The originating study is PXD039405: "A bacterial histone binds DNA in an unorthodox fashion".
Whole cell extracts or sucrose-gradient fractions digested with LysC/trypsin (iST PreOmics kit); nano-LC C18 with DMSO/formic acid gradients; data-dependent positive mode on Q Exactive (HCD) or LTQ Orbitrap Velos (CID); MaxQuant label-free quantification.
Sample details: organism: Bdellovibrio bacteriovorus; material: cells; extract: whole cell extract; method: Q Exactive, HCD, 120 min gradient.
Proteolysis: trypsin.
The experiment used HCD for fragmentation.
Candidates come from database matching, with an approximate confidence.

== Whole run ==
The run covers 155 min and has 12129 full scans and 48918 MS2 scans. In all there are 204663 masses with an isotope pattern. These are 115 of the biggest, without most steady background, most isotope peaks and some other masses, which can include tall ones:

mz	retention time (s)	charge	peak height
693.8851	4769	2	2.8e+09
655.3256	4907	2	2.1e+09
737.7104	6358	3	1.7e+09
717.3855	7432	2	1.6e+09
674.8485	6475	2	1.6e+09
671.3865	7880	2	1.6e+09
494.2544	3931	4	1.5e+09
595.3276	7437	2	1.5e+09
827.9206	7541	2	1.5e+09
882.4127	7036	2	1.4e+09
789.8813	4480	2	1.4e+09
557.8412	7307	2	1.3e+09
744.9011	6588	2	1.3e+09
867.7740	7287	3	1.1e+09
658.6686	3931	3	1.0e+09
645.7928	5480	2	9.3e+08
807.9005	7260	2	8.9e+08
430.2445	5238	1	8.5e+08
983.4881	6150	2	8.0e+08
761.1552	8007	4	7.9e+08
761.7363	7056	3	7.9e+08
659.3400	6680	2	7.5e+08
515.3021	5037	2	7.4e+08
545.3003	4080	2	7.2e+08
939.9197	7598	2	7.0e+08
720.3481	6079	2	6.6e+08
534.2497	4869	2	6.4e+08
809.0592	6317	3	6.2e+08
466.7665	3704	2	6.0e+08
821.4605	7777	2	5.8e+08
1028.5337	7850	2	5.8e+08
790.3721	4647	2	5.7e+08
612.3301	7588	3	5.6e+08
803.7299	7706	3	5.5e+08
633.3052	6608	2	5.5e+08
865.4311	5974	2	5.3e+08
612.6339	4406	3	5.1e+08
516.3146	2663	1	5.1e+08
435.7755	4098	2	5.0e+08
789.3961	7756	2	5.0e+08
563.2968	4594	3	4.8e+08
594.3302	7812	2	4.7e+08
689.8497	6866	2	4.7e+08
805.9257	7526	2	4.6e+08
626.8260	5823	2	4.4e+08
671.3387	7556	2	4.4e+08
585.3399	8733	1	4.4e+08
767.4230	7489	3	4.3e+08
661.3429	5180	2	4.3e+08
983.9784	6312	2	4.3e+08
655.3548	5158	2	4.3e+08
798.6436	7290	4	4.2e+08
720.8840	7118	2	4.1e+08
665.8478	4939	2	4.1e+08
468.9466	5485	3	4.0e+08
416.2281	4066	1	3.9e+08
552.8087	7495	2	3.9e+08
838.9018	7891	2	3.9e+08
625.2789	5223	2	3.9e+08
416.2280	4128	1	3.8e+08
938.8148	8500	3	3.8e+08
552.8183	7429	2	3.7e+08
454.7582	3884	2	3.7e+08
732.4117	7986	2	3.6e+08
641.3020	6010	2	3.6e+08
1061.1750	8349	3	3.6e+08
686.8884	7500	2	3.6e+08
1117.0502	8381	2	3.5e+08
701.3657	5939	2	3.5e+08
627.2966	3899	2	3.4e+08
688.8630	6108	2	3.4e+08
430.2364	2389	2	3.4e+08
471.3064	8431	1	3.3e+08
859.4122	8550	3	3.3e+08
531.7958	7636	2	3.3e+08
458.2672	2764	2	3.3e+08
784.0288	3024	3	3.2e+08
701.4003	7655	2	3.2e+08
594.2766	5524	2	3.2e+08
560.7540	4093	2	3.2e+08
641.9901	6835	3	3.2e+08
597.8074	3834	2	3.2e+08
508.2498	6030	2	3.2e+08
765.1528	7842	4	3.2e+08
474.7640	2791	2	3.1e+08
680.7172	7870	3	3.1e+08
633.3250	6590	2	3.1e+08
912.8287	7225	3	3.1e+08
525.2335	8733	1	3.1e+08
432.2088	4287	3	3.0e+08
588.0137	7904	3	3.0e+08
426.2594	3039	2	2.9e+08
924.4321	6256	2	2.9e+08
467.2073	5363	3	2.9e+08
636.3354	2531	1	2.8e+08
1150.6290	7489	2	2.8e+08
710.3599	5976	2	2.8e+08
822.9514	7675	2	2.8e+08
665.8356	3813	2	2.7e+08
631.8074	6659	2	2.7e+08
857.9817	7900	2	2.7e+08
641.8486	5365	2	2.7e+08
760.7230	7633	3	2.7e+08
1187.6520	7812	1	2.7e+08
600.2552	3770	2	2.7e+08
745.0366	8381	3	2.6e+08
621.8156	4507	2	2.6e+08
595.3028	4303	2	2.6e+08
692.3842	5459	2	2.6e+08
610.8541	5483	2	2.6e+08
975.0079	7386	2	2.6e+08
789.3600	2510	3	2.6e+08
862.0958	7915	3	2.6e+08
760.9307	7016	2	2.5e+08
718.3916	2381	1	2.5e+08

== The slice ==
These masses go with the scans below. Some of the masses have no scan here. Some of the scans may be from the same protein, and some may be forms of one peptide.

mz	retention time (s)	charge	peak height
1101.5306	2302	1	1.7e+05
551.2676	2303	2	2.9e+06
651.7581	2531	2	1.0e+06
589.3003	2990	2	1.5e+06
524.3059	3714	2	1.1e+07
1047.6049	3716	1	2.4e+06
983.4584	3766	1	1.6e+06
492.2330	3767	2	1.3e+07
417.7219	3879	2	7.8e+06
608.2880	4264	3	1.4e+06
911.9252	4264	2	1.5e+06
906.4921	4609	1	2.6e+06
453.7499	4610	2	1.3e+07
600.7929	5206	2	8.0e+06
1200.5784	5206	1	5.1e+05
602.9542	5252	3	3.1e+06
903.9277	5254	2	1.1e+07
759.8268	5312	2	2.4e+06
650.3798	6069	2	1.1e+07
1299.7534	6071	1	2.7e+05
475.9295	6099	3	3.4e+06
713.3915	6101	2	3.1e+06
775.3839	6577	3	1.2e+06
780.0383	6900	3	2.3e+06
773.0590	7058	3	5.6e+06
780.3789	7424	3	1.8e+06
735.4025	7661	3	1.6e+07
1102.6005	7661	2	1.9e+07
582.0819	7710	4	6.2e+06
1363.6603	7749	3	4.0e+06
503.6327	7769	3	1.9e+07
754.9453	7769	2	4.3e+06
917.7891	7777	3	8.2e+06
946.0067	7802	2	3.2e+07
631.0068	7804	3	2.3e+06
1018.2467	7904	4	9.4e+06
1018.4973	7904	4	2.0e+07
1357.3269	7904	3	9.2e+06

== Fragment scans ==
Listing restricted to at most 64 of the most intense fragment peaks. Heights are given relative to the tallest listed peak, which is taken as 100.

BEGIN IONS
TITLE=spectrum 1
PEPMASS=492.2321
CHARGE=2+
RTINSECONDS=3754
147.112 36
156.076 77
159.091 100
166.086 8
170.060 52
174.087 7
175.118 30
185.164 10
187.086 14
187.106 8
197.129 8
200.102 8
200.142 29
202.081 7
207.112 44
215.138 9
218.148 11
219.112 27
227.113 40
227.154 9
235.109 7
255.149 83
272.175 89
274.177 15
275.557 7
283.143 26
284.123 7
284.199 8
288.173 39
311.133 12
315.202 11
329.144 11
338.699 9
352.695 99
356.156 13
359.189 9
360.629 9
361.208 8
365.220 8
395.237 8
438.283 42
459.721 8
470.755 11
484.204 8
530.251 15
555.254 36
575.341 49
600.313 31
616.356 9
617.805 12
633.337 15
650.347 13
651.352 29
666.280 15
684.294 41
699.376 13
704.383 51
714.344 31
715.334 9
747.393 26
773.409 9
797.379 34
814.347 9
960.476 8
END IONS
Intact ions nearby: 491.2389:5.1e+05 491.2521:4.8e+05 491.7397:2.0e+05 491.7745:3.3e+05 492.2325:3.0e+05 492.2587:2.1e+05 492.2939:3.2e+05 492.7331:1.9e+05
Proposed sequence: WLEAQEAH (almost certain, 99%)
Protein: Thioredoxin reductase (trxB, Q6MQT7)
Fragment matches: 159.091 immonium W, 272.175 a2, 156.076 y1, 684.294 y6, 227.113 y2, 555.254 y5, 797.379 y7, 666.280 y6-18, 356.156 y3, 311.133 int. EAQ-18, 329.144 int. EAQ

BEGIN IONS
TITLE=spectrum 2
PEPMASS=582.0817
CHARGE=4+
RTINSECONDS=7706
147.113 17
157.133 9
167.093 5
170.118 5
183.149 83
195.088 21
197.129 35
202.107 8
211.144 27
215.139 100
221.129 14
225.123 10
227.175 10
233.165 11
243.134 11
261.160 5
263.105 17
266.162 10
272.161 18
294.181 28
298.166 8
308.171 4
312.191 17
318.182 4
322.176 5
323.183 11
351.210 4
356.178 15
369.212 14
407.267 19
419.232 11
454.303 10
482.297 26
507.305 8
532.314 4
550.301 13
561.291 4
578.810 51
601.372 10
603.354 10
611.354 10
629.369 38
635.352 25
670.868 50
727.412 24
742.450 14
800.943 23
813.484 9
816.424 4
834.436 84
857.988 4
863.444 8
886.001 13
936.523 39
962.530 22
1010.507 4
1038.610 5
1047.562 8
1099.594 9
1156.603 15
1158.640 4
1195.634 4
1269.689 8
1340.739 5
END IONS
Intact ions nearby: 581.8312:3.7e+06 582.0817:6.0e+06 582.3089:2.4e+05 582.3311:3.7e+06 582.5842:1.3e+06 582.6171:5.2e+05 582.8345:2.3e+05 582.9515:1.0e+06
Proposed sequence: ELPITGLFLAIGHKPNTDLFK selected as M+1 (almost certain, 99%)
Protein: Thioredoxin reductase (trxB, Q6MQT7)
Fragment matches: 215.139 a2, 834.436 y7, 183.149 int. LP-28, 578.810 y10^2, 670.868 y12^2, 936.523 y17^2, 629.369 int. PITGLF, 294.181 y2, 211.144 int. LP, 482.297 int. PITGL, 635.352 y11^2, 727.412 y13^2, 800.943 y14^2, 962.530 y8, 195.088 int. GH, 407.267 y3, 272.161 int. ITG, 312.191 a3, 147.113 y1, 1156.603 y10, 369.212 int. PITG, 886.001 y16^2, 550.301 y9^2, 419.232 int. TGLF, 233.165 int. LF-28, 323.183 int. GHK, 243.134 b2, 225.123 b2-18, 266.162 int. HK, 1099.594 y9, 1269.689 y11, 261.160 int. LF, 167.093 int. GH-28, 322.176 b3-18, 1340.739 y12, 308.171 int. IGH, 816.424 y7-18, 318.182 int. GLF

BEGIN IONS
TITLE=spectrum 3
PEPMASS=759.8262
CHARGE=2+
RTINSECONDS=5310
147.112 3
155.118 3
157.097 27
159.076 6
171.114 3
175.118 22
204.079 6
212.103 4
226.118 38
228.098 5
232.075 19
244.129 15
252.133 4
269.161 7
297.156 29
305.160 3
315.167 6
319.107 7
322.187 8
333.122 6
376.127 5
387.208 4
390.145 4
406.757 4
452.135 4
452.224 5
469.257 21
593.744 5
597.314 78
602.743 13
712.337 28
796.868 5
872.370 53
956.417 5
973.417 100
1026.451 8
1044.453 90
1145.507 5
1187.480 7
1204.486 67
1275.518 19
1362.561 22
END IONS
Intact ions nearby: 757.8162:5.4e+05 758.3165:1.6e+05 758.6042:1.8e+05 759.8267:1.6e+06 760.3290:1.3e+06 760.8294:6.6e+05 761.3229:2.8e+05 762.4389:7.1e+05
Proposed sequence: GVSAC[+57.0215]ATC[+57.0215]DGAFFR (almost certain, 99%)
Protein: Thioredoxin reductase (trxB, Q6MQT7)
Fragment matches: 973.417 y8, 1044.453 y9, 597.314 y5, 1204.486 y10, 872.370 y7, 226.118 b3-18, 297.156 b4-18, 712.337 y6, 157.097 b2, 175.118 y1, 1362.561 y12, 469.257 y3, 1275.518 y11, 232.075 int. AC[+57.0215], 244.129 b3, 602.743 y10^2, 1026.451 y9-18, 322.187 y2, 319.107 int. SAC[+57.0215], 204.079 int. AC[+57.0215]-28, 159.076 int. SA, 333.122 int. C[+57.0215]AT, 315.167 b4, 593.744 y10-18^2, 452.224 y3-17, 390.145 int. SAC[+57.0215]A, 305.160 y2-17

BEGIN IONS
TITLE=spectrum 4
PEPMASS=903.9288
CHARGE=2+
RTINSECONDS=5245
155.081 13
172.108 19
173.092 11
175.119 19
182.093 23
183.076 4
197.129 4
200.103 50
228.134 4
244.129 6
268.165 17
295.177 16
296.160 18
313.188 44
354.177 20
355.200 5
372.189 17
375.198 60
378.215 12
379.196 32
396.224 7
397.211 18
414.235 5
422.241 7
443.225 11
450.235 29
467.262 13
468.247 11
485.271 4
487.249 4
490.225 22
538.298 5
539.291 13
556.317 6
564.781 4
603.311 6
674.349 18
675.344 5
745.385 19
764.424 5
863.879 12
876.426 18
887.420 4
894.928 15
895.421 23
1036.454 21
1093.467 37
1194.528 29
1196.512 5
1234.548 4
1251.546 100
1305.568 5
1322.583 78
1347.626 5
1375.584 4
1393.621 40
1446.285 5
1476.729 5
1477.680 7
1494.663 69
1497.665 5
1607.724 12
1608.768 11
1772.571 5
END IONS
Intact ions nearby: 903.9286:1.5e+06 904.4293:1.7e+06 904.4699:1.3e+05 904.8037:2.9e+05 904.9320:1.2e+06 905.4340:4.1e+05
Proposed sequence: QAITAAGTGC[+57.0215]MAAIDAER (almost certain, 99%)
Protein: Thioredoxin reductase (trxB, Q6MQT7)
Fragment matches: 1251.546 y12, 1322.583 y13, 1494.663 y15, 375.198 y3, 200.103 b2, 313.188 b3, 1393.621 y14, 1093.467 y10, 1194.528 y11, 895.421 parent-17^2, 182.093 b2-18, 490.225 y4, 1036.454 y9, 745.385 y7, 172.108 a2, 175.119 y1, 674.349 y6, 876.426 y8, 397.211 b4-17, 296.160 b3-17, 295.177 b3-18, 894.928 parent-18^2, 155.081 int. TA-18, 467.262 b5-18, 173.092 int. TA, 468.247 b5-17, 396.224 b4-18, 603.311 y5, 244.129 int. TAA, 1305.568 y13-17, 538.298 b6-18, 414.235 b4, 485.271 b5, 183.076 b2-17

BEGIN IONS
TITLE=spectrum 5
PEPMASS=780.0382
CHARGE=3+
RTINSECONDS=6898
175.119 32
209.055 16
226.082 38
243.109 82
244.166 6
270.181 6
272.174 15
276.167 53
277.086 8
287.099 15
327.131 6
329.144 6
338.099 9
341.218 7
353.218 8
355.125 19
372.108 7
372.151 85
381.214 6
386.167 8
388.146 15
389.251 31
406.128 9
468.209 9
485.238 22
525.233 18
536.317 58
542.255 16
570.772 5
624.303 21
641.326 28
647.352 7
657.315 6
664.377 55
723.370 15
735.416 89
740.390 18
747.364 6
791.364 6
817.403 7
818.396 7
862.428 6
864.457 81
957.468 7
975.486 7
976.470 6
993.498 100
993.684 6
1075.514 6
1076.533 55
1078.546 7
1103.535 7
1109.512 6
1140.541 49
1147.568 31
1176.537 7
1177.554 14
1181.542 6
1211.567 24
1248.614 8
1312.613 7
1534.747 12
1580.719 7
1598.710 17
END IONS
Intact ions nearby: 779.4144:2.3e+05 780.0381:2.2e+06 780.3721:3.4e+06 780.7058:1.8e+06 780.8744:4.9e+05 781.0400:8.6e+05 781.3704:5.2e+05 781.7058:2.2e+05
Proposed sequence: NQEIGVVGGGDTAM[+15.9949]EEAQFLTR (almost certain, 99%)
Protein: Thioredoxin reductase (trxB, Q6MQT7)
Fragment matches: 993.498 y8, 735.416 y6, 372.151 b3, 243.109 b2, 864.457 y7, 536.317 y4, 664.377 y5, 1076.533 y9-64, 276.167 y2, 1140.541 y9, 226.082 b2-17, 175.119 y1, 1147.568 y10-64, 389.251 y3, 641.326 b6, 1211.567 y10, 485.238 b4, 624.303 b6-17, 355.125 b3-17, 525.233 b5-17, 740.390 b7, 1598.710 y15, 542.255 b5, 287.099 int. GGGD, 723.370 b7-17, 468.209 b4-17, 406.128 int. M[+15.9949]EE, 1248.614 y11-64, 277.086 int. M[+15.9949]E, 1312.613 y11, 647.352 y5-17, 1580.719 y15-18, 975.486 y8-18, 1103.535 y21-18^2, 270.181 int. IGV, 976.470 y8-17, 1181.542 b13-17, 329.144 int. EAQ, 1109.512 b12-18, 570.772 y9^2

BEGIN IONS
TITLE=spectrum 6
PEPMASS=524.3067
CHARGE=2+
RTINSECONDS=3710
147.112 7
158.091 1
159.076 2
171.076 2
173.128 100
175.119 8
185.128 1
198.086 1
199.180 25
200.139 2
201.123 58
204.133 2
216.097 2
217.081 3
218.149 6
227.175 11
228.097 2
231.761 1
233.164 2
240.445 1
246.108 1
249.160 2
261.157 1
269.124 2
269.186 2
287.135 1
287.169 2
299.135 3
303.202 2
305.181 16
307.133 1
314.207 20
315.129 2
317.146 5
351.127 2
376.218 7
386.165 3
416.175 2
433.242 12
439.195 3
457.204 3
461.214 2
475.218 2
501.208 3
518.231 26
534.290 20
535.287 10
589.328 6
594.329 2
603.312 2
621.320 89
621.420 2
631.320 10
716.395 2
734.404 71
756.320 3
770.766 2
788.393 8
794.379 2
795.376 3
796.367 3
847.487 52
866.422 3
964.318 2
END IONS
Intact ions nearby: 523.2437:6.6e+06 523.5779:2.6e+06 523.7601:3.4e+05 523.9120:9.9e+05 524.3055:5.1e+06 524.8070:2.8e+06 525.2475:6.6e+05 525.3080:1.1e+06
Proposed sequence: SIIISTGASAK (almost certain, 99%)
Protein: Thioredoxin reductase (trxB, Q6MQT7)
Fragment matches: 173.128 a2, 621.320 y7, 734.404 y8, 201.123 b2, 847.487 y9, 199.180 int. II-28, 314.207 b3, 534.290 y6, 305.181 y3, 433.242 y5, 227.175 int. II, 147.112 y1, 376.218 y4, 218.149 y2, 317.146 int. STGA, 603.312 y7-18, 716.395 y8-18, 159.076 int. TG, 216.097 int. GAS, 287.169 y3-18, 200.139 y2-18, 228.097 int. STG-18, 198.086 int. GAS-18, 246.108 int. STG, 287.135 int. GASA

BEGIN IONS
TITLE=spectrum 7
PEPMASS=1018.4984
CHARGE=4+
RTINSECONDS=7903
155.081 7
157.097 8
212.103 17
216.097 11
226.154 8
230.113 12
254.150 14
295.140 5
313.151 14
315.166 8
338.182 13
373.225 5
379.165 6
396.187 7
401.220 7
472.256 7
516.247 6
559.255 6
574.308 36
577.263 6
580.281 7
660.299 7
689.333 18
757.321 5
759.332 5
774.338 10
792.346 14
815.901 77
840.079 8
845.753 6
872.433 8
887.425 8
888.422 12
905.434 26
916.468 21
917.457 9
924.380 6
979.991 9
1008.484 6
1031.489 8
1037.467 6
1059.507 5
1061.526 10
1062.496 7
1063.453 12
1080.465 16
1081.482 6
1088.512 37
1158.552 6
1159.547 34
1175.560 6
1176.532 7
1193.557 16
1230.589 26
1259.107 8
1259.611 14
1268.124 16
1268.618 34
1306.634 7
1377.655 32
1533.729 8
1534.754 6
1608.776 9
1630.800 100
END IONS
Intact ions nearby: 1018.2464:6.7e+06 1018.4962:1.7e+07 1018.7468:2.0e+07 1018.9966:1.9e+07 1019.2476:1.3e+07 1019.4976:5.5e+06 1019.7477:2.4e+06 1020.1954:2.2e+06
Proposed sequence: GVLDMNETGYLITQPNTTYTNIPGVFAAGDVQDHVYR selected as M+1 (highly likely, 95%)
Protein: Thioredoxin reductase (trxB, Q6MQT7)
Fragment matches: 1630.800 y15, 815.901 y15^2, 1088.512 y9, 574.308 y4, 1159.547 y10, 1268.618 y23^2+i, 1377.655 y12, 1230.589 y11, 916.468 y7, 689.333 y5, 212.103 int. PN, 1193.557 b11, 1268.124 y23^2, 1080.465 b10, 313.151 int. PNT, 1259.611 y23-17^2, 254.150 int. PGV, 338.182 y2, 888.422 y24^3, 1063.453 b10-17, 230.113 int. TQ, 216.097 int. NT, 1061.526 y19^2, 979.991 y18^2, 872.433 y16^2, 1031.489 y8, 1259.107 y23-18^2, 1533.729 y14, 157.097 b2, 580.281 y10^2, 472.256 int. PGVFA, 155.081 int. PG, 1176.532 b11-17, 1306.634 b12, 401.220 int. PGVF, 516.247 b5, 845.753 y23^3, 577.263 int. PNTTY, 759.332 b7, 295.140 int. PNT-18

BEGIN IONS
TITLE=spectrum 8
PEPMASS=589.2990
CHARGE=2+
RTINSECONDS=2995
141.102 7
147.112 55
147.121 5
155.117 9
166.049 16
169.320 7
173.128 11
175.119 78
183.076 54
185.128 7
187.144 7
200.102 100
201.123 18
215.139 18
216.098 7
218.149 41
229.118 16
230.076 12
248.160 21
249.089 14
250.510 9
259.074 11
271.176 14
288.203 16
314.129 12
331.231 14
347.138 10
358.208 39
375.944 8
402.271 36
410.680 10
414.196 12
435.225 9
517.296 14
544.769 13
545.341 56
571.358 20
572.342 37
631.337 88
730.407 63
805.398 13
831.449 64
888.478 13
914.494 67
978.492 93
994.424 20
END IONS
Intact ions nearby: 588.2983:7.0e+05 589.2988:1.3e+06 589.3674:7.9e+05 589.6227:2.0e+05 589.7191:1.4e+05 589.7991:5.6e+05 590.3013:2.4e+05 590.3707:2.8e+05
Proposed sequence: AQM[+15.9949]TVNDALAK (almost certain, 98%)
Protein: YicC family protein (Bd1567, Q6MMQ8)
Fragment matches: 200.102 b2, 978.492 y9, 631.337 y6, 914.494 y9-64, 831.449 y8, 730.407 y7, 147.112 y1, 183.076 b2-17, 218.149 y2, 402.271 y4, 201.123 y2-17, 517.296 y5, 249.089 int. M[+15.9949]T, 331.231 y3, 544.769 y10-18^2, 230.076 int. ND, 414.196 int. NDAL, 347.138 b3, 185.128 int. AL

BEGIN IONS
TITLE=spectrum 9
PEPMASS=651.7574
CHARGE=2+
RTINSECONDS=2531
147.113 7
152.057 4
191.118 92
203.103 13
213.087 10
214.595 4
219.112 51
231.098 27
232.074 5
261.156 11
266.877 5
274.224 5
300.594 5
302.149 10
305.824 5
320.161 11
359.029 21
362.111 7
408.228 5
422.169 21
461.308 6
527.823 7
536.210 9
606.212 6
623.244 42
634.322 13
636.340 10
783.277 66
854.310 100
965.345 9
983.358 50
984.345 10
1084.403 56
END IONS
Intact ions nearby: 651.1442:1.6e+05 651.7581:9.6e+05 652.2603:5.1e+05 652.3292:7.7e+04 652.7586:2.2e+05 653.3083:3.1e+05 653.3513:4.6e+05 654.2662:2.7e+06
Proposed sequence: AFTEAC[+57.0215]SNC[+57.0215]DK (almost certain, 99%)
Protein: YicC family protein (Bd1567, Q6MMQ8)
Fragment matches: 854.310 y7, 191.118 a2, 783.277 y6, 1084.403 y9, 219.112 b2, 983.358 y8, 623.244 y5, 231.098 int. TE, 422.169 y3, 203.103 int. TE-28, 320.161 b3, 302.149 b3-18, 213.087 int. TE-18, 965.345 y8-18, 536.210 y4, 147.113 y1, 362.111 int. C[+57.0215]SN, 606.212 y5-17, 232.074 int. AC[+57.0215]

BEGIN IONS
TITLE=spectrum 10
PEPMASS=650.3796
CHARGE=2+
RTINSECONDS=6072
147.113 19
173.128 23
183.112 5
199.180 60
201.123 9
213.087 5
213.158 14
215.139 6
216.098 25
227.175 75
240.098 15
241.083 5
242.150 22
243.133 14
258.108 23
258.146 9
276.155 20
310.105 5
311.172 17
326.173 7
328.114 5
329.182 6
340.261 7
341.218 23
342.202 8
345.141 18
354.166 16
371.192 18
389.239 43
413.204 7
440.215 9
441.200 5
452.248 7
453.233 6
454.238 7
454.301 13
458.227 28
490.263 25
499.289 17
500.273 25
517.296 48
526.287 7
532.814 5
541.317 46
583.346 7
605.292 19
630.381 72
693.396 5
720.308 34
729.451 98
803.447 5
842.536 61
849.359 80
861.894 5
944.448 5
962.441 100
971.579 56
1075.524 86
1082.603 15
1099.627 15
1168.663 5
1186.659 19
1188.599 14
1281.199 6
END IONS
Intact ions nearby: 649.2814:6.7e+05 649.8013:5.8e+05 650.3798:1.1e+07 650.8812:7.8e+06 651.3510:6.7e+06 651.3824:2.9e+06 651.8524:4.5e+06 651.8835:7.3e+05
Proposed sequence: LSQEIVIQLEK (almost certain, 99%)
Protein: YicC family protein (Bd1567, Q6MMQ8)
Fragment matches: 729.451 y6, 630.381 y5, 842.536 y7, 971.579 y8, 517.296 y4, 541.317 y9-18^2, 389.239 y3, 458.227 b4, 500.273 y4-17, 216.098 int. SQ, 173.128 a2, 341.218 int. VIQ, 258.108 int. QE, 242.150 int. IQ, 276.155 y2, 1186.659 y10, 147.113 y1, 345.141 int. SQE, 371.192 int. QEI, 499.289 y4-18, 311.172 b3-18, 1099.627 y9, 240.098 int. QE-18, 1082.603 y9-17, 213.158 int. IV, 243.133 int. EI, 454.301 int. IVIQ, 201.123 b2, 440.215 b4-18, 258.146 y2-18, 342.202 int. EIV, 215.139 int. EI-28, 329.182 b3, 1168.663 y10-18, 183.112 b2-18, 441.200 b4-17

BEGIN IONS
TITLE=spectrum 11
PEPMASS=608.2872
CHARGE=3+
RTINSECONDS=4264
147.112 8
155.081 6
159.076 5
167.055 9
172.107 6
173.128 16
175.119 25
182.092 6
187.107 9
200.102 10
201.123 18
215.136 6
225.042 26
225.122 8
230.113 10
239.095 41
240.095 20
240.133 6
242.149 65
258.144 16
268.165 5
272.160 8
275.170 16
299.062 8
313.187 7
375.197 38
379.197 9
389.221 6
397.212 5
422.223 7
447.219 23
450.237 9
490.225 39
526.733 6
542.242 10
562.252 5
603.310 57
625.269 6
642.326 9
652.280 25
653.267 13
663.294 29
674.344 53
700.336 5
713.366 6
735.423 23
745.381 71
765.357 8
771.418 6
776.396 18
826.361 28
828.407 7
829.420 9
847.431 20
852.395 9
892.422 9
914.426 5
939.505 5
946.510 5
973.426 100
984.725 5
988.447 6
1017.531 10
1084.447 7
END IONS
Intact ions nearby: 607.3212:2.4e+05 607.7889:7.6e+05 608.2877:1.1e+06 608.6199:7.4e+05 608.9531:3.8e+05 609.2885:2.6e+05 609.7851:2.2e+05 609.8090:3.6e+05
Against scan 4, this peptide measures about 16.00 Da heavier. Recurring here: that scan's b2, b3, y1, y3, y4, y5, y6 and y7. Shifted by that mass: scan 4's y8 to 892.422.
Proposed sequence: QAITAAGTGC[+57.0215]M[+15.9949]AAIDAER (almost certain, 99%)
Protein: Thioredoxin reductase (trxB, Q6MQT7)
Fragment matches: 745.381 y7, 603.310 y5, 674.344 y6, 490.225 y4, 375.197 y3, 175.119 y1, 200.102 b2, 230.113 int. AGT, 892.422 y8, 313.187 b3, 526.733 y9^2, 182.092 b2-18, 988.447 y9-64, 625.269 y12-18^2, 172.107 a2, 397.212 b4-17

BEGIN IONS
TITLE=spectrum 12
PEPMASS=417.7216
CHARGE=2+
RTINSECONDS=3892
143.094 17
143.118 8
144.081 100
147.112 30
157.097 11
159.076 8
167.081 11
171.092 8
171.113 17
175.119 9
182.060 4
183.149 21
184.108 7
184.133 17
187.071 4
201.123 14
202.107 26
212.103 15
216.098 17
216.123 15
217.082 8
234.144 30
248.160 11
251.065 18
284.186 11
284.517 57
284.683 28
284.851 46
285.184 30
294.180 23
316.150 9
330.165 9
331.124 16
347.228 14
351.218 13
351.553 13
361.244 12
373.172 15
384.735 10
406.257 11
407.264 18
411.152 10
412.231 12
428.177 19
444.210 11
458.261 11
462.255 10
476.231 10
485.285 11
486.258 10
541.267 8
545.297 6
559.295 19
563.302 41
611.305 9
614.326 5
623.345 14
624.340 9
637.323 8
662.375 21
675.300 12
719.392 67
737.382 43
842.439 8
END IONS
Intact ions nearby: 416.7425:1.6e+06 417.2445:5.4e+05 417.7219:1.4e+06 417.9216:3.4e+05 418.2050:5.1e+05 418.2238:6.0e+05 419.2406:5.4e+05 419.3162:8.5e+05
Proposed sequence: PNTDLFK (highly likely, 95%)
Protein: Thioredoxin reductase (trxB, Q6MQT7)
Fragment matches: 737.382 y6, 147.112 y1, 294.180 y2, 428.177 b4, 407.264 y3, 212.103 b2, 623.345 y5, 411.152 b4-17, 541.267 b5, 184.108 a2

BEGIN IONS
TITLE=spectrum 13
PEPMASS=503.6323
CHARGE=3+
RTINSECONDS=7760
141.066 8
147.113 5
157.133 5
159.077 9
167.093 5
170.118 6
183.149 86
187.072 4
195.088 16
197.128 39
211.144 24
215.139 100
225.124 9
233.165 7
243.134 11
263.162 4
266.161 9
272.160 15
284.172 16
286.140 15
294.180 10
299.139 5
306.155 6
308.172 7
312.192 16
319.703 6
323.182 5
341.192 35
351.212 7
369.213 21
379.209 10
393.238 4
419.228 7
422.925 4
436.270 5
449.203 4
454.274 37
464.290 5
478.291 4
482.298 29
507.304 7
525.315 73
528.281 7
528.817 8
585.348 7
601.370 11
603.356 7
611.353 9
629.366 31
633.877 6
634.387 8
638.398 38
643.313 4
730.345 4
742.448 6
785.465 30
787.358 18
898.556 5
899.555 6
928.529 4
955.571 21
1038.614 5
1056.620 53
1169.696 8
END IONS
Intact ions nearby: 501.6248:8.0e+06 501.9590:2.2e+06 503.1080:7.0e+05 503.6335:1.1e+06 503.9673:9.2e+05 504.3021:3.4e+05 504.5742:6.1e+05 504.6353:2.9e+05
Proposed sequence: ELPITGLFLAIGHK (almost certain, 99%)
Protein: Thioredoxin reductase (trxB, Q6MQT7)
Fragment matches: 215.139 a2, 183.149 int. LP-28, 525.315 y5, 1056.620 y10, 638.398 y6, 454.274 y4, 341.192 y3, 629.366 int. PITGLF, 785.465 y7, 482.298 int. PITGL, 211.144 int. LP, 955.571 y9, 369.213 int. PITG, 312.192 a3, 284.172 y2, 195.088 int. GH, 272.160 int. ITG, 243.134 b2, 379.209 int. AIGH, 159.077 int. TG, 225.124 b2-18, 266.161 y2-18, 528.817 y10^2, 141.066 int. TG-18, 1169.696 y11, 308.172 int. IGH, 585.348 y11^2, 419.228 int. TGLF, 633.877 y12^2, 319.703 y6^2, 899.555 y8+i, 898.556 y8, 1038.614 y10-18, 167.093 int. GH-28, 147.113 y1, 323.182 y3-18, 422.925 y12^3, 478.291 y9^2, 393.238 y7^2, 263.162 y5^2

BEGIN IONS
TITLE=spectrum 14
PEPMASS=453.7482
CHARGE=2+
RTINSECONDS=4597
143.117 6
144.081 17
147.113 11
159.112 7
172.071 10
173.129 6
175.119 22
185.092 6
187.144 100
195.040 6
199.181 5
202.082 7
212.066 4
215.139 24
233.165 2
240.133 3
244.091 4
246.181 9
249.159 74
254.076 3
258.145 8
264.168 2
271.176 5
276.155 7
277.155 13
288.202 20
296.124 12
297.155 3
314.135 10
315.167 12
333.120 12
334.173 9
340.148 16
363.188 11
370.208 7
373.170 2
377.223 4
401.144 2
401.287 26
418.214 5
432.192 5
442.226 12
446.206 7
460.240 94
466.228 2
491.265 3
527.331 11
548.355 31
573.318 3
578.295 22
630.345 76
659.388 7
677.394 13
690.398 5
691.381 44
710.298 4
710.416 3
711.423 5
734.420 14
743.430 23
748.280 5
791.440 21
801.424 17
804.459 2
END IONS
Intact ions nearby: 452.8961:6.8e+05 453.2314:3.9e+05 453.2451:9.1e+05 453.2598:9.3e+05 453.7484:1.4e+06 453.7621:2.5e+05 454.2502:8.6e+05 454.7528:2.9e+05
Proposed sequence: YLGLPSEK (almost certain, 99%)
Protein: Thioredoxin reductase (trxB, Q6MQT7)
Fragment matches: 460.240 y4, 630.345 y6, 249.159 a2, 743.430 y7, 277.155 b2, 442.226 y4-18, 296.124 int. PSE-18, 363.188 y3, 147.113 y1, 314.135 int. PSE, 334.173 b3, 258.145 y2-18, 276.155 y2, 573.318 y5

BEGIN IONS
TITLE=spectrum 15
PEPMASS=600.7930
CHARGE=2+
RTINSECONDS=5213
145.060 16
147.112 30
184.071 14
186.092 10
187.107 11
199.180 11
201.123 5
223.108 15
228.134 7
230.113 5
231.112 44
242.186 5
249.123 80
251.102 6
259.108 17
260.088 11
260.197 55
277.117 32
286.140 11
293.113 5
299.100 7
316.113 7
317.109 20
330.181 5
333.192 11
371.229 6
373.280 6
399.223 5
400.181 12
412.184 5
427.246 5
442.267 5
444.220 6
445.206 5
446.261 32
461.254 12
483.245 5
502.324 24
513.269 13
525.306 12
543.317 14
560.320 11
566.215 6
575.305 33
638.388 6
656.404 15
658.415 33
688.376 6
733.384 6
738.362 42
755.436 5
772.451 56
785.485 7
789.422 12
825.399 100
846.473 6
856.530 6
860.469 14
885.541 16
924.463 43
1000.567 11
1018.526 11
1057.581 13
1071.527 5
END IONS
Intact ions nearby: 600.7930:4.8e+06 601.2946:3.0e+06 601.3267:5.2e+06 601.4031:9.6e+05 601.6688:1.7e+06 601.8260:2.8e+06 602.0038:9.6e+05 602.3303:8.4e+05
Proposed sequence: EFVSYEGELK (almost certain, 99%)
Protein: YicC family protein (Bd1567, Q6MMQ8)
Fragment matches: 825.399 y7, 249.123 a2, 260.197 y2, 924.463 y8, 738.362 y6, 575.305 y5, 446.261 y4, 277.117 b2, 147.112 y1, 259.108 b2-18, 223.108 int. SY-28, 187.107 int. VS, 316.113 int. EGE, 371.229 y3-18, 251.102 int. SY, 1071.527 y9, 445.206 b4-18, 242.186 y2-18, 293.113 int. YE

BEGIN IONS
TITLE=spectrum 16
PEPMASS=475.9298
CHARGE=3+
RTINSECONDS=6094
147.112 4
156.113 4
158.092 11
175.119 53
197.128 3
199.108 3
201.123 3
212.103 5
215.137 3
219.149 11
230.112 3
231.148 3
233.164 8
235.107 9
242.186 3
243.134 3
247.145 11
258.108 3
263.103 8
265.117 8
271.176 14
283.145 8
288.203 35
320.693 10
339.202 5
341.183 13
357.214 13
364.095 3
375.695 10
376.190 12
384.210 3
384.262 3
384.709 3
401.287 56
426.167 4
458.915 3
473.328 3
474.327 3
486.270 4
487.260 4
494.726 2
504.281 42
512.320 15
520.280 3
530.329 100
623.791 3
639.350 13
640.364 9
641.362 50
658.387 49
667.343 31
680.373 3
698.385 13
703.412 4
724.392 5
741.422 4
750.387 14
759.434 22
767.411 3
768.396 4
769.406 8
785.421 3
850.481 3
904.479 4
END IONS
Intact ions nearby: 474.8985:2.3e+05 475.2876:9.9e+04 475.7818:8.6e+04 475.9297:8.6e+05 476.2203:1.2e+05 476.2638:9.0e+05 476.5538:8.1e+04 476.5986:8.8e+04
Proposed sequence: KLDFYTQELLR (almost certain, 99%)
Protein: YicC family protein (Bd1567, Q6MMQ8)
Fragment matches: 530.329 y4, 401.287 y3, 175.119 y1, 641.362 y5-17, 658.387 y5, 504.281 b4, 288.203 y2, 667.343 b5, 759.434 y6, 512.320 y4-18, 750.387 b6-18, 271.176 y2-17, 357.214 b3, 639.350 a5, 376.190 b6-17^2, 158.092 y1-17, 320.693 y5-18^2, 375.695 b6-18^2, 235.107 int. DF-28, 263.103 int. DF, 265.117 int. YT, 339.202 b3-18, 212.103 int. TQ-18, 486.270 b4-18, 426.167 int. DFY, 768.396 b6, 487.260 b4-17, 741.422 y6-18, 243.134 int. EL, 242.186 b2, 215.137 int. EL-28, 230.112 int. TQ, 258.108 int. QE, 384.262 y3-17

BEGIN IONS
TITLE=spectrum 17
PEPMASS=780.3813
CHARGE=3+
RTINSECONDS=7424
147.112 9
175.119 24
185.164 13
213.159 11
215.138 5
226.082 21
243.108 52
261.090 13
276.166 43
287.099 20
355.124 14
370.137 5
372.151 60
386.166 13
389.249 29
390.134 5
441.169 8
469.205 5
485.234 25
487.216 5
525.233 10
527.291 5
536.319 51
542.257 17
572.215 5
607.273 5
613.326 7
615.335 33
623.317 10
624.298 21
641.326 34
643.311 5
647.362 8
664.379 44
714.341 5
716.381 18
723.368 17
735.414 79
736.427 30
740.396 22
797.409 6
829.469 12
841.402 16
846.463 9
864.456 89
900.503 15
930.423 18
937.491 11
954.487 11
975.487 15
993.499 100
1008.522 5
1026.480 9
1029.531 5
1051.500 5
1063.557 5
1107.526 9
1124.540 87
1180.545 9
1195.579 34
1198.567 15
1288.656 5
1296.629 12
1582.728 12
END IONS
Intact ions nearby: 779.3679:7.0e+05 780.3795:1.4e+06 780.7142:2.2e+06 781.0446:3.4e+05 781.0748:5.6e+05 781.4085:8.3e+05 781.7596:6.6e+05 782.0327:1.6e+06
Proposed sequence: NQEIGVVGGGDTAM[+15.9949]EEAQFLTR selected as M+1 (highly likely, 90%)
Protein: Thioredoxin reductase (trxB, Q6MQT7)
Fragment matches: 993.499 y8, 864.456 y7, 735.414 y6, 372.151 b3, 243.108 b2, 536.319 y4, 664.379 y5, 276.166 y2, 641.326 b6, 389.249 y3, 485.234 b4, 175.119 y1, 740.396 b7, 624.298 b6-17, 226.082 b2-17, 287.099 int. GGGD, 723.368 b7-17, 542.257 b5, 975.487 y8-18, 1198.567 b13, 355.124 b3-17, 525.233 b5-17, 623.317 b6-18, 1026.480 b11, 613.326 a6, 797.409 b8, 215.138 int. LT

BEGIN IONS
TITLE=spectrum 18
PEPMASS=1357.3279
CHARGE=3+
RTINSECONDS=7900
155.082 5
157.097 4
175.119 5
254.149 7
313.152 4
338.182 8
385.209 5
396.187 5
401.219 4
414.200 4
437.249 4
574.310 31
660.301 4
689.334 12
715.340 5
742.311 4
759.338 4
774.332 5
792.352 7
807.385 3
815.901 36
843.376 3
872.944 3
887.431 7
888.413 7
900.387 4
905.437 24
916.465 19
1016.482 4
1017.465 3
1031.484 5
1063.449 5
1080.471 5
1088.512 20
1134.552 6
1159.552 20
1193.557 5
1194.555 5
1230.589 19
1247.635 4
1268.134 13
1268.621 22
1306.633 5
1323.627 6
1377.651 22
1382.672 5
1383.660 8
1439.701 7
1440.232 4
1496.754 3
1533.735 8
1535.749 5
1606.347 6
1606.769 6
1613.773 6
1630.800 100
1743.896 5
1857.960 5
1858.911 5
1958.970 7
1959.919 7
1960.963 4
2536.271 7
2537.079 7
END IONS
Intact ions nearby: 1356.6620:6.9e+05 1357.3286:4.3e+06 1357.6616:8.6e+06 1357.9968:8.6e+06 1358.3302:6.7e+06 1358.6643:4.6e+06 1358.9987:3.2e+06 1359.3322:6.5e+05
Proposed sequence: GVLDMNETGYLITQPNTTYTNIPGVFAAGDVQDHVYR (almost certain, 99%)
Protein: Thioredoxin reductase (trxB, Q6MQT7)
Fragment matches: 1630.800 y15, 815.901 y15^2, 574.310 y4, 1377.651 y12, 1159.552 y10, 1088.512 y9, 916.465 y7, 1230.589 y11, 1268.134 y23^2, 689.334 y5, 338.182 y2, 1533.735 y14, 254.149 int. PGV, 1958.970 y18, 1613.773 y15-17, 1323.627 y24-17^2, 1194.555 b11+i, 1743.896 y16, 1306.633 b12, 1535.749 b14, 155.082 int. PG, 175.119 y1, 1031.484 y8, 1063.449 b10-17, 385.209 b4, 1382.672 y25^2, 1193.557 b11, 1080.471 b10, 313.152 int. PNT, 759.338 b7, 742.311 b7-17, 401.219 int. PGVF, 414.200 int. PNTT, 437.249 y3, 900.387 b9-17, 157.097 b2, 807.385 y15-17^2

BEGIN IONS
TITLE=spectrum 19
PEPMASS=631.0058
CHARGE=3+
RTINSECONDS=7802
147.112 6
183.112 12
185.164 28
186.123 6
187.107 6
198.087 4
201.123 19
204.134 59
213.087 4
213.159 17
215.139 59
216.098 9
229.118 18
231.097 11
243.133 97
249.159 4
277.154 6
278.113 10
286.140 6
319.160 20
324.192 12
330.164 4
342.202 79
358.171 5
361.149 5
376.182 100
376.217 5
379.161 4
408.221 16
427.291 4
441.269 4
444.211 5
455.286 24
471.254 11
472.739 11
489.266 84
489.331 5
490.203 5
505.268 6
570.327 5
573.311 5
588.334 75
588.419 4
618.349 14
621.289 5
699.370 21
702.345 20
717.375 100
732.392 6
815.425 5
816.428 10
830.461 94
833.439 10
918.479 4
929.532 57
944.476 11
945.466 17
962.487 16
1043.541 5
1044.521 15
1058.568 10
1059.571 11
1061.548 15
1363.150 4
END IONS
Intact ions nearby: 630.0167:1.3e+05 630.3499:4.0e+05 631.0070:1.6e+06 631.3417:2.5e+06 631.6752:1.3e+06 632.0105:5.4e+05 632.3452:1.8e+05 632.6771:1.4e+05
Proposed sequence: IEVLYNTEVIEVLGDGK (almost certain, 99%)
Protein: Thioredoxin reductase (trxB, Q6MQT7)
Fragment matches: 717.375 y7, 376.182 y4, 243.133 b2, 830.461 y8, 489.266 y5, 342.202 b3, 588.334 y6, 215.139 a2, 204.134 y2, 929.532 y9, 185.164 int. VL-28, 455.286 b4, 699.370 y7-18, 319.160 y3, 201.123 int. EV-28, 229.118 int. EV, 213.159 int. VL, 962.487 b8, 1044.521 b9-17, 1061.548 b9, 618.349 b5, 324.192 b3-18, 944.476 b8-18, 1059.571 y10+i, 471.254 y5-18, 231.097 int. TE, 278.113 int. YN, 833.439 b7, 1058.568 y10, 216.098 int. NT, 286.140 int. LGD, 277.154 int. LY, 147.112 y1, 187.107 y2-17, 732.392 b6, 186.123 y2-18, 505.268 int. EVLY, 1043.541 b9-18, 358.171 y4-18, 815.425 b7-18, 570.327 y6-18, 361.149 int. YNT-18, 444.211 int. NTEV, 330.164 int. TEV, 213.087 int. TE-18, 427.291 a4, 441.269 int. VIEV, 198.087 int. NT-18, 379.161 int. YNT, 249.159 int. LY-28

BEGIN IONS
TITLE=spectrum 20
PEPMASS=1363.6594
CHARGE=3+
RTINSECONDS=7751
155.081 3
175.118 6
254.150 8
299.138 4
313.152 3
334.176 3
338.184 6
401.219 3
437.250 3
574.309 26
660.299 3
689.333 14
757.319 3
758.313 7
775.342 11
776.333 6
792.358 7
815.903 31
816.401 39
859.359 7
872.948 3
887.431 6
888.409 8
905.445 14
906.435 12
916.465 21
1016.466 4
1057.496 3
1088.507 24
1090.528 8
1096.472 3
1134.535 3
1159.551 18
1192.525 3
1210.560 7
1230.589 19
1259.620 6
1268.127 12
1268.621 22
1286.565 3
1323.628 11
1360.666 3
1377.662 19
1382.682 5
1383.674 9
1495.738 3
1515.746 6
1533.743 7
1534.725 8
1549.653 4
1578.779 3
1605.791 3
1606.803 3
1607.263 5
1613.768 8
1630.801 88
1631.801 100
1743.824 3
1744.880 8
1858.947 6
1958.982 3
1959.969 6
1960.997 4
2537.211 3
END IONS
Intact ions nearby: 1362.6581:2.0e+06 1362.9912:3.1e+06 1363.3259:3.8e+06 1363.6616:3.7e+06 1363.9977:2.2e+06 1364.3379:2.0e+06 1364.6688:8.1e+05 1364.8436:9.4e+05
Proposed sequence: GVLDM[+15.9949]NETGYLITQPNTTYTNIPGVFAAGDVQDHVYR selected as M+3 (almost certain, 98%)
Protein: Thioredoxin reductase (trxB, Q6MQT7)
Fragment matches: 1631.801 y15+i, 1630.801 y15, 816.401 y15^2+i, 815.903 y15^2, 574.309 y4, 1088.507 y9, 1268.621 y23^2+i, 916.465 y7, 1230.589 y11, 1377.662 y12, 1159.551 y10, 689.333 y5, 1268.127 y23^2, 775.342 b7, 1323.628 y24-17^2, 1534.725 b14-17, 254.150 int. PGV, 1613.768 y15-17, 1533.743 y14, 758.313 b7-17, 859.359 b8-17, 338.184 y2, 1515.746 y14-18, 175.118 y1, 1259.620 y23-17^2, 1959.969 y18+i, 1382.682 y25^2, 437.250 y3, 1096.472 b10, 155.081 int. PG, 757.319 b7-18, 1192.525 b11-17, 1958.982 y18, 1605.791 y29^2, 313.152 int. PNT, 1495.738 y27^2, 334.176 int. GYL, 401.219 int. PGVF

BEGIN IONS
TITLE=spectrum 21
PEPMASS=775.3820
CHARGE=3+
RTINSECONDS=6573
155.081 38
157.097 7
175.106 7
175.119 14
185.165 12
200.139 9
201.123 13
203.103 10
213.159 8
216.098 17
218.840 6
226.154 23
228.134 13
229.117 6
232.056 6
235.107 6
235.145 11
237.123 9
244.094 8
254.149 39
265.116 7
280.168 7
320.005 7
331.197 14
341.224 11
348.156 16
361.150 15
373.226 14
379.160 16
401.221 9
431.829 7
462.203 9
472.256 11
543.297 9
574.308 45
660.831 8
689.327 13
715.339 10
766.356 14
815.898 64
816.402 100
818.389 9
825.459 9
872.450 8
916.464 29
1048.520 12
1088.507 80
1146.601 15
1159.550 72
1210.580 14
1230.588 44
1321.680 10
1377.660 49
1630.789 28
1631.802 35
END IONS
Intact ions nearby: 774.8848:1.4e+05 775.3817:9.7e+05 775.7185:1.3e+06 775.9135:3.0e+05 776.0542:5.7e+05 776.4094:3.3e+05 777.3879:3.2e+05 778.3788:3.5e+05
Relative to scan 18, the neutral mass is about 1745.84 Da lighter. The peaks in common include that scan's y5, y7, y9, y10, y11, y12, y15 and y15^2.
Proposed sequence: TTYTNIPGVFAAGDVQDHVYR (almost certain, 99%)
Protein: Thioredoxin reductase (trxB, Q6MQT7)
Fragment matches: 816.402 y15^2+i, 1088.507 y9, 1159.550 y10, 815.898 y15^2, 1377.660 y12, 574.308 y4, 1230.588 y11, 254.149 int. PGV, 155.081 int. PG, 1631.802 y15+i, 916.464 y7, 1630.789 y15, 216.098 int. TN, 379.160 int. YTN, 348.156 b3-18, 361.150 int. YTN-18, 175.119 y1, 228.134 int. NI, 689.327 y5, 472.256 int. PGVFA, 203.103 b2, 543.297 int. PGVFAA, 401.221 int. PGVF, 237.123 int. TY-28, 200.139 int. NI-28, 872.450 y16^2, 244.094 int. QD, 175.106 a2, 157.097 int. GV, 265.116 int. TY

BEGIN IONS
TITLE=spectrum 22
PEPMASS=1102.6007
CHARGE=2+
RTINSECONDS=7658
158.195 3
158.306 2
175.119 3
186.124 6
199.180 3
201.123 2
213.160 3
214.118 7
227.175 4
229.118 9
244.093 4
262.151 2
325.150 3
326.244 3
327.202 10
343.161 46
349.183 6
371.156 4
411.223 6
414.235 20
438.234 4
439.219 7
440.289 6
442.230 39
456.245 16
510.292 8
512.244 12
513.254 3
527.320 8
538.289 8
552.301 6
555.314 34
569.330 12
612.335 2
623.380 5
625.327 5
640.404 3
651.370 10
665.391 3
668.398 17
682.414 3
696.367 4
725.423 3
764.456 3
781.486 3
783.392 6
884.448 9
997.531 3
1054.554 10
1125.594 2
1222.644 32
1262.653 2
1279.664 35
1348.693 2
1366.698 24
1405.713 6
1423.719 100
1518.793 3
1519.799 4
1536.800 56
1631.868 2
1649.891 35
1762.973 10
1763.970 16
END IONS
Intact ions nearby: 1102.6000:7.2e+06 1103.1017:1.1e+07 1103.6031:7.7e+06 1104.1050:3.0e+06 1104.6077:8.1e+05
Proposed sequence: VENVIIIGSGPAGLTSAIYSSR (almost certain, 99%)
Protein: Thioredoxin reductase (trxB, Q6MQT7)
Fragment matches: 1423.719 y15, 1536.800 y16, 343.161 b3, 442.230 b4, 1649.891 y17, 1279.664 y13, 555.314 b5, 1222.644 y12, 1366.698 y14, 414.235 a4, 668.398 b6, 1763.970 y18+i, 456.245 int. ENVI, 512.244 y4, 1762.973 y18, 1054.554 y10, 327.202 int. NVI, 651.370 b6-17, 884.448 y8, 229.118 b2, 527.320 a5, 538.289 b5-17, 214.118 int. NV, 186.124 int. NV-28, 349.183 y3, 783.392 y7, 440.289 int. NVII, 1405.713 y15-18, 625.327 y5, 244.093 int. EN, 227.175 int. II, 1519.799 y16-18+i, 696.367 y6, 325.150 b3-18, 781.486 b7, 640.404 a6, 213.160 int. VI, 997.531 y9, 1518.793 y16-18, 175.119 y1, 326.244 int. VII, 764.456 b7-17, 199.180 int. II-28, 201.123 a2, 1631.868 y17-18, 1125.594 y11, 262.151 y2, 1348.693 y14-18

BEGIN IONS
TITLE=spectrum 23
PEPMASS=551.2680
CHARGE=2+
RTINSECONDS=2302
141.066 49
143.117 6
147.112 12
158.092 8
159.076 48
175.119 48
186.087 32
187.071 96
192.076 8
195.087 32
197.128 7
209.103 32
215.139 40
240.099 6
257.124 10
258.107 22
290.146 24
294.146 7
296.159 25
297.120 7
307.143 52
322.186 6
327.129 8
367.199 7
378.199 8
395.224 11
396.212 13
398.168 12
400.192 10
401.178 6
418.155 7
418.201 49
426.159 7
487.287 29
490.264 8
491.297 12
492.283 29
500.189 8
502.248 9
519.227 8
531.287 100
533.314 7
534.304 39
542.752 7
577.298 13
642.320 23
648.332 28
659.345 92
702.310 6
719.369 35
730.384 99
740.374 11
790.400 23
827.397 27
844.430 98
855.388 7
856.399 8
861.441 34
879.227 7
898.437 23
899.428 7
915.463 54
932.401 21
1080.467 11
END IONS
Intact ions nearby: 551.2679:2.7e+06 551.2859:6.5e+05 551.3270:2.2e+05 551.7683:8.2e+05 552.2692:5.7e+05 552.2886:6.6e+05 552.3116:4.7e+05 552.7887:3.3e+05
Proposed sequence: GEANAQLQDR (almost certain, 99%)
Protein: YicC family protein (Bd1567, Q6MMQ8)
Fragment matches: 531.287 y4, 730.384 y6, 844.430 y7, 187.071 b2, 659.345 y5, 915.463 y8, 418.201 y3, 175.119 y1, 159.076 a2, 186.087 int. AN, 827.397 y7-17, 290.146 y2, 642.320 y5-17, 898.437 y8-17, 258.107 b3, 257.124 int. ANA, 400.192 y3-18, 158.092 y1-17, 426.159 b5-17, 542.752 parent-17^2, 240.099 b3-18, 401.178 y3-17

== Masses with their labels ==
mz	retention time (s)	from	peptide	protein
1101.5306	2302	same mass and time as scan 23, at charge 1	GEANAQLQDR	YicC family protein (Q6MMQ8)
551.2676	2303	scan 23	GEANAQLQDR	YicC family protein (Q6MMQ8)
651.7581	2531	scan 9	AFTEAC[+57.0215]SNC[+57.0215]DK	YicC family protein (Q6MMQ8)
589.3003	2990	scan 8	AQM[+15.9949]TVNDALAK	YicC family protein (Q6MMQ8)
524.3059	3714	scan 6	SIIISTGASAK	trxB
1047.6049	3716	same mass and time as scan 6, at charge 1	SIIISTGASAK	trxB
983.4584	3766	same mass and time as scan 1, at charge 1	WLEAQEAH	trxB
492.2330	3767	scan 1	WLEAQEAH	trxB
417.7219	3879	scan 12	PNTDLFK	trxB
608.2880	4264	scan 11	QAITAAGTGC[+57.0215]M[+15.9949]AAIDAER	trxB
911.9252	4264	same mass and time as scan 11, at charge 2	QAITAAGTGC[+57.0215]M[+15.9949]AAIDAER	trxB
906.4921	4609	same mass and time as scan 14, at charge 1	YLGLPSEK	trxB
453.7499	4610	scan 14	YLGLPSEK	trxB
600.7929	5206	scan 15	EFVSYEGELK	YicC family protein (Q6MMQ8)
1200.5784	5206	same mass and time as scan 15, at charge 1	EFVSYEGELK	YicC family protein (Q6MMQ8)
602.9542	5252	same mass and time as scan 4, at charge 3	QAITAAGTGC[+57.0215]MAAIDAER	trxB
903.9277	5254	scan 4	QAITAAGTGC[+57.0215]MAAIDAER	trxB
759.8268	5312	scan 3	GVSAC[+57.0215]ATC[+57.0215]DGAFFR	trxB
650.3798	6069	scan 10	LSQEIVIQLEK	YicC family protein (Q6MMQ8)
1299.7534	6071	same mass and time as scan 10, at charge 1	LSQEIVIQLEK	YicC family protein (Q6MMQ8)
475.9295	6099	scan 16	KLDFYTQELLR	YicC family protein (Q6MMQ8)
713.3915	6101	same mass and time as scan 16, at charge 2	KLDFYTQELLR	YicC family protein (Q6MMQ8)
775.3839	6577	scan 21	TTYTNIPGVFAAGDVQDHVYR	trxB
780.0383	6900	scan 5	NQEIGVVGGGDTAM[+15.9949]EEAQFLTR	trxB
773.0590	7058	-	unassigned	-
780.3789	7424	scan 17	NQEIGVVGGGDTAM[+15.9949]EEAQFLTR selected as M+1	trxB
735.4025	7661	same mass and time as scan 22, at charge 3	VENVIIIGSGPAGLTSAIYSSR	trxB
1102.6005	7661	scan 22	VENVIIIGSGPAGLTSAIYSSR	trxB
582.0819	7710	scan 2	ELPITGLFLAIGHKPNTDLFK selected as M+1	trxB
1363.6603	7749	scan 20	GVLDM[+15.9949]NETGYLITQPNTTYTNIPGVFAAGDVQDHVYR selected as M+3	trxB
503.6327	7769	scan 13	ELPITGLFLAIGHK	trxB
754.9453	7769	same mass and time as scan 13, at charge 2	ELPITGLFLAIGHK	trxB
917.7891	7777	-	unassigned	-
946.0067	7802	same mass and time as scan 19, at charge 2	IEVLYNTEVIEVLGDGK	trxB
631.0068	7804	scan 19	IEVLYNTEVIEVLGDGK	trxB
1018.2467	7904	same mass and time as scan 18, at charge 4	GVLDMNETGYLITQPNTTYTNIPGVFAAGDVQDHVYR	trxB
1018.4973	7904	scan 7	GVLDMNETGYLITQPNTTYTNIPGVFAAGDVQDHVYR selected as M+1	trxB
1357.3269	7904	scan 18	GVLDMNETGYLITQPNTTYTNIPGVFAAGDVQDHVYR	trxB

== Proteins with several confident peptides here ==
- Scans 1, 2, 3, 4, 5, 6, 7, 11, 12, 13, 14, 17, 18, 19, 20, 21 and 22: 13 peptides of Thioredoxin reductase (trxB, Q6MQT7). These scans cover residues 7-28, 109-127, 133-168, 198-214 and 231-314 of its 314 residues.
- Scans 8, 9, 10, 15, 16 and 23: 6 peptides of YicC family protein (Bd1567, Q6MMQ8). These scans cover residues 40-49, 76-86, 136-146, 178-187, 206-216 and 246-256 of its 292 residues.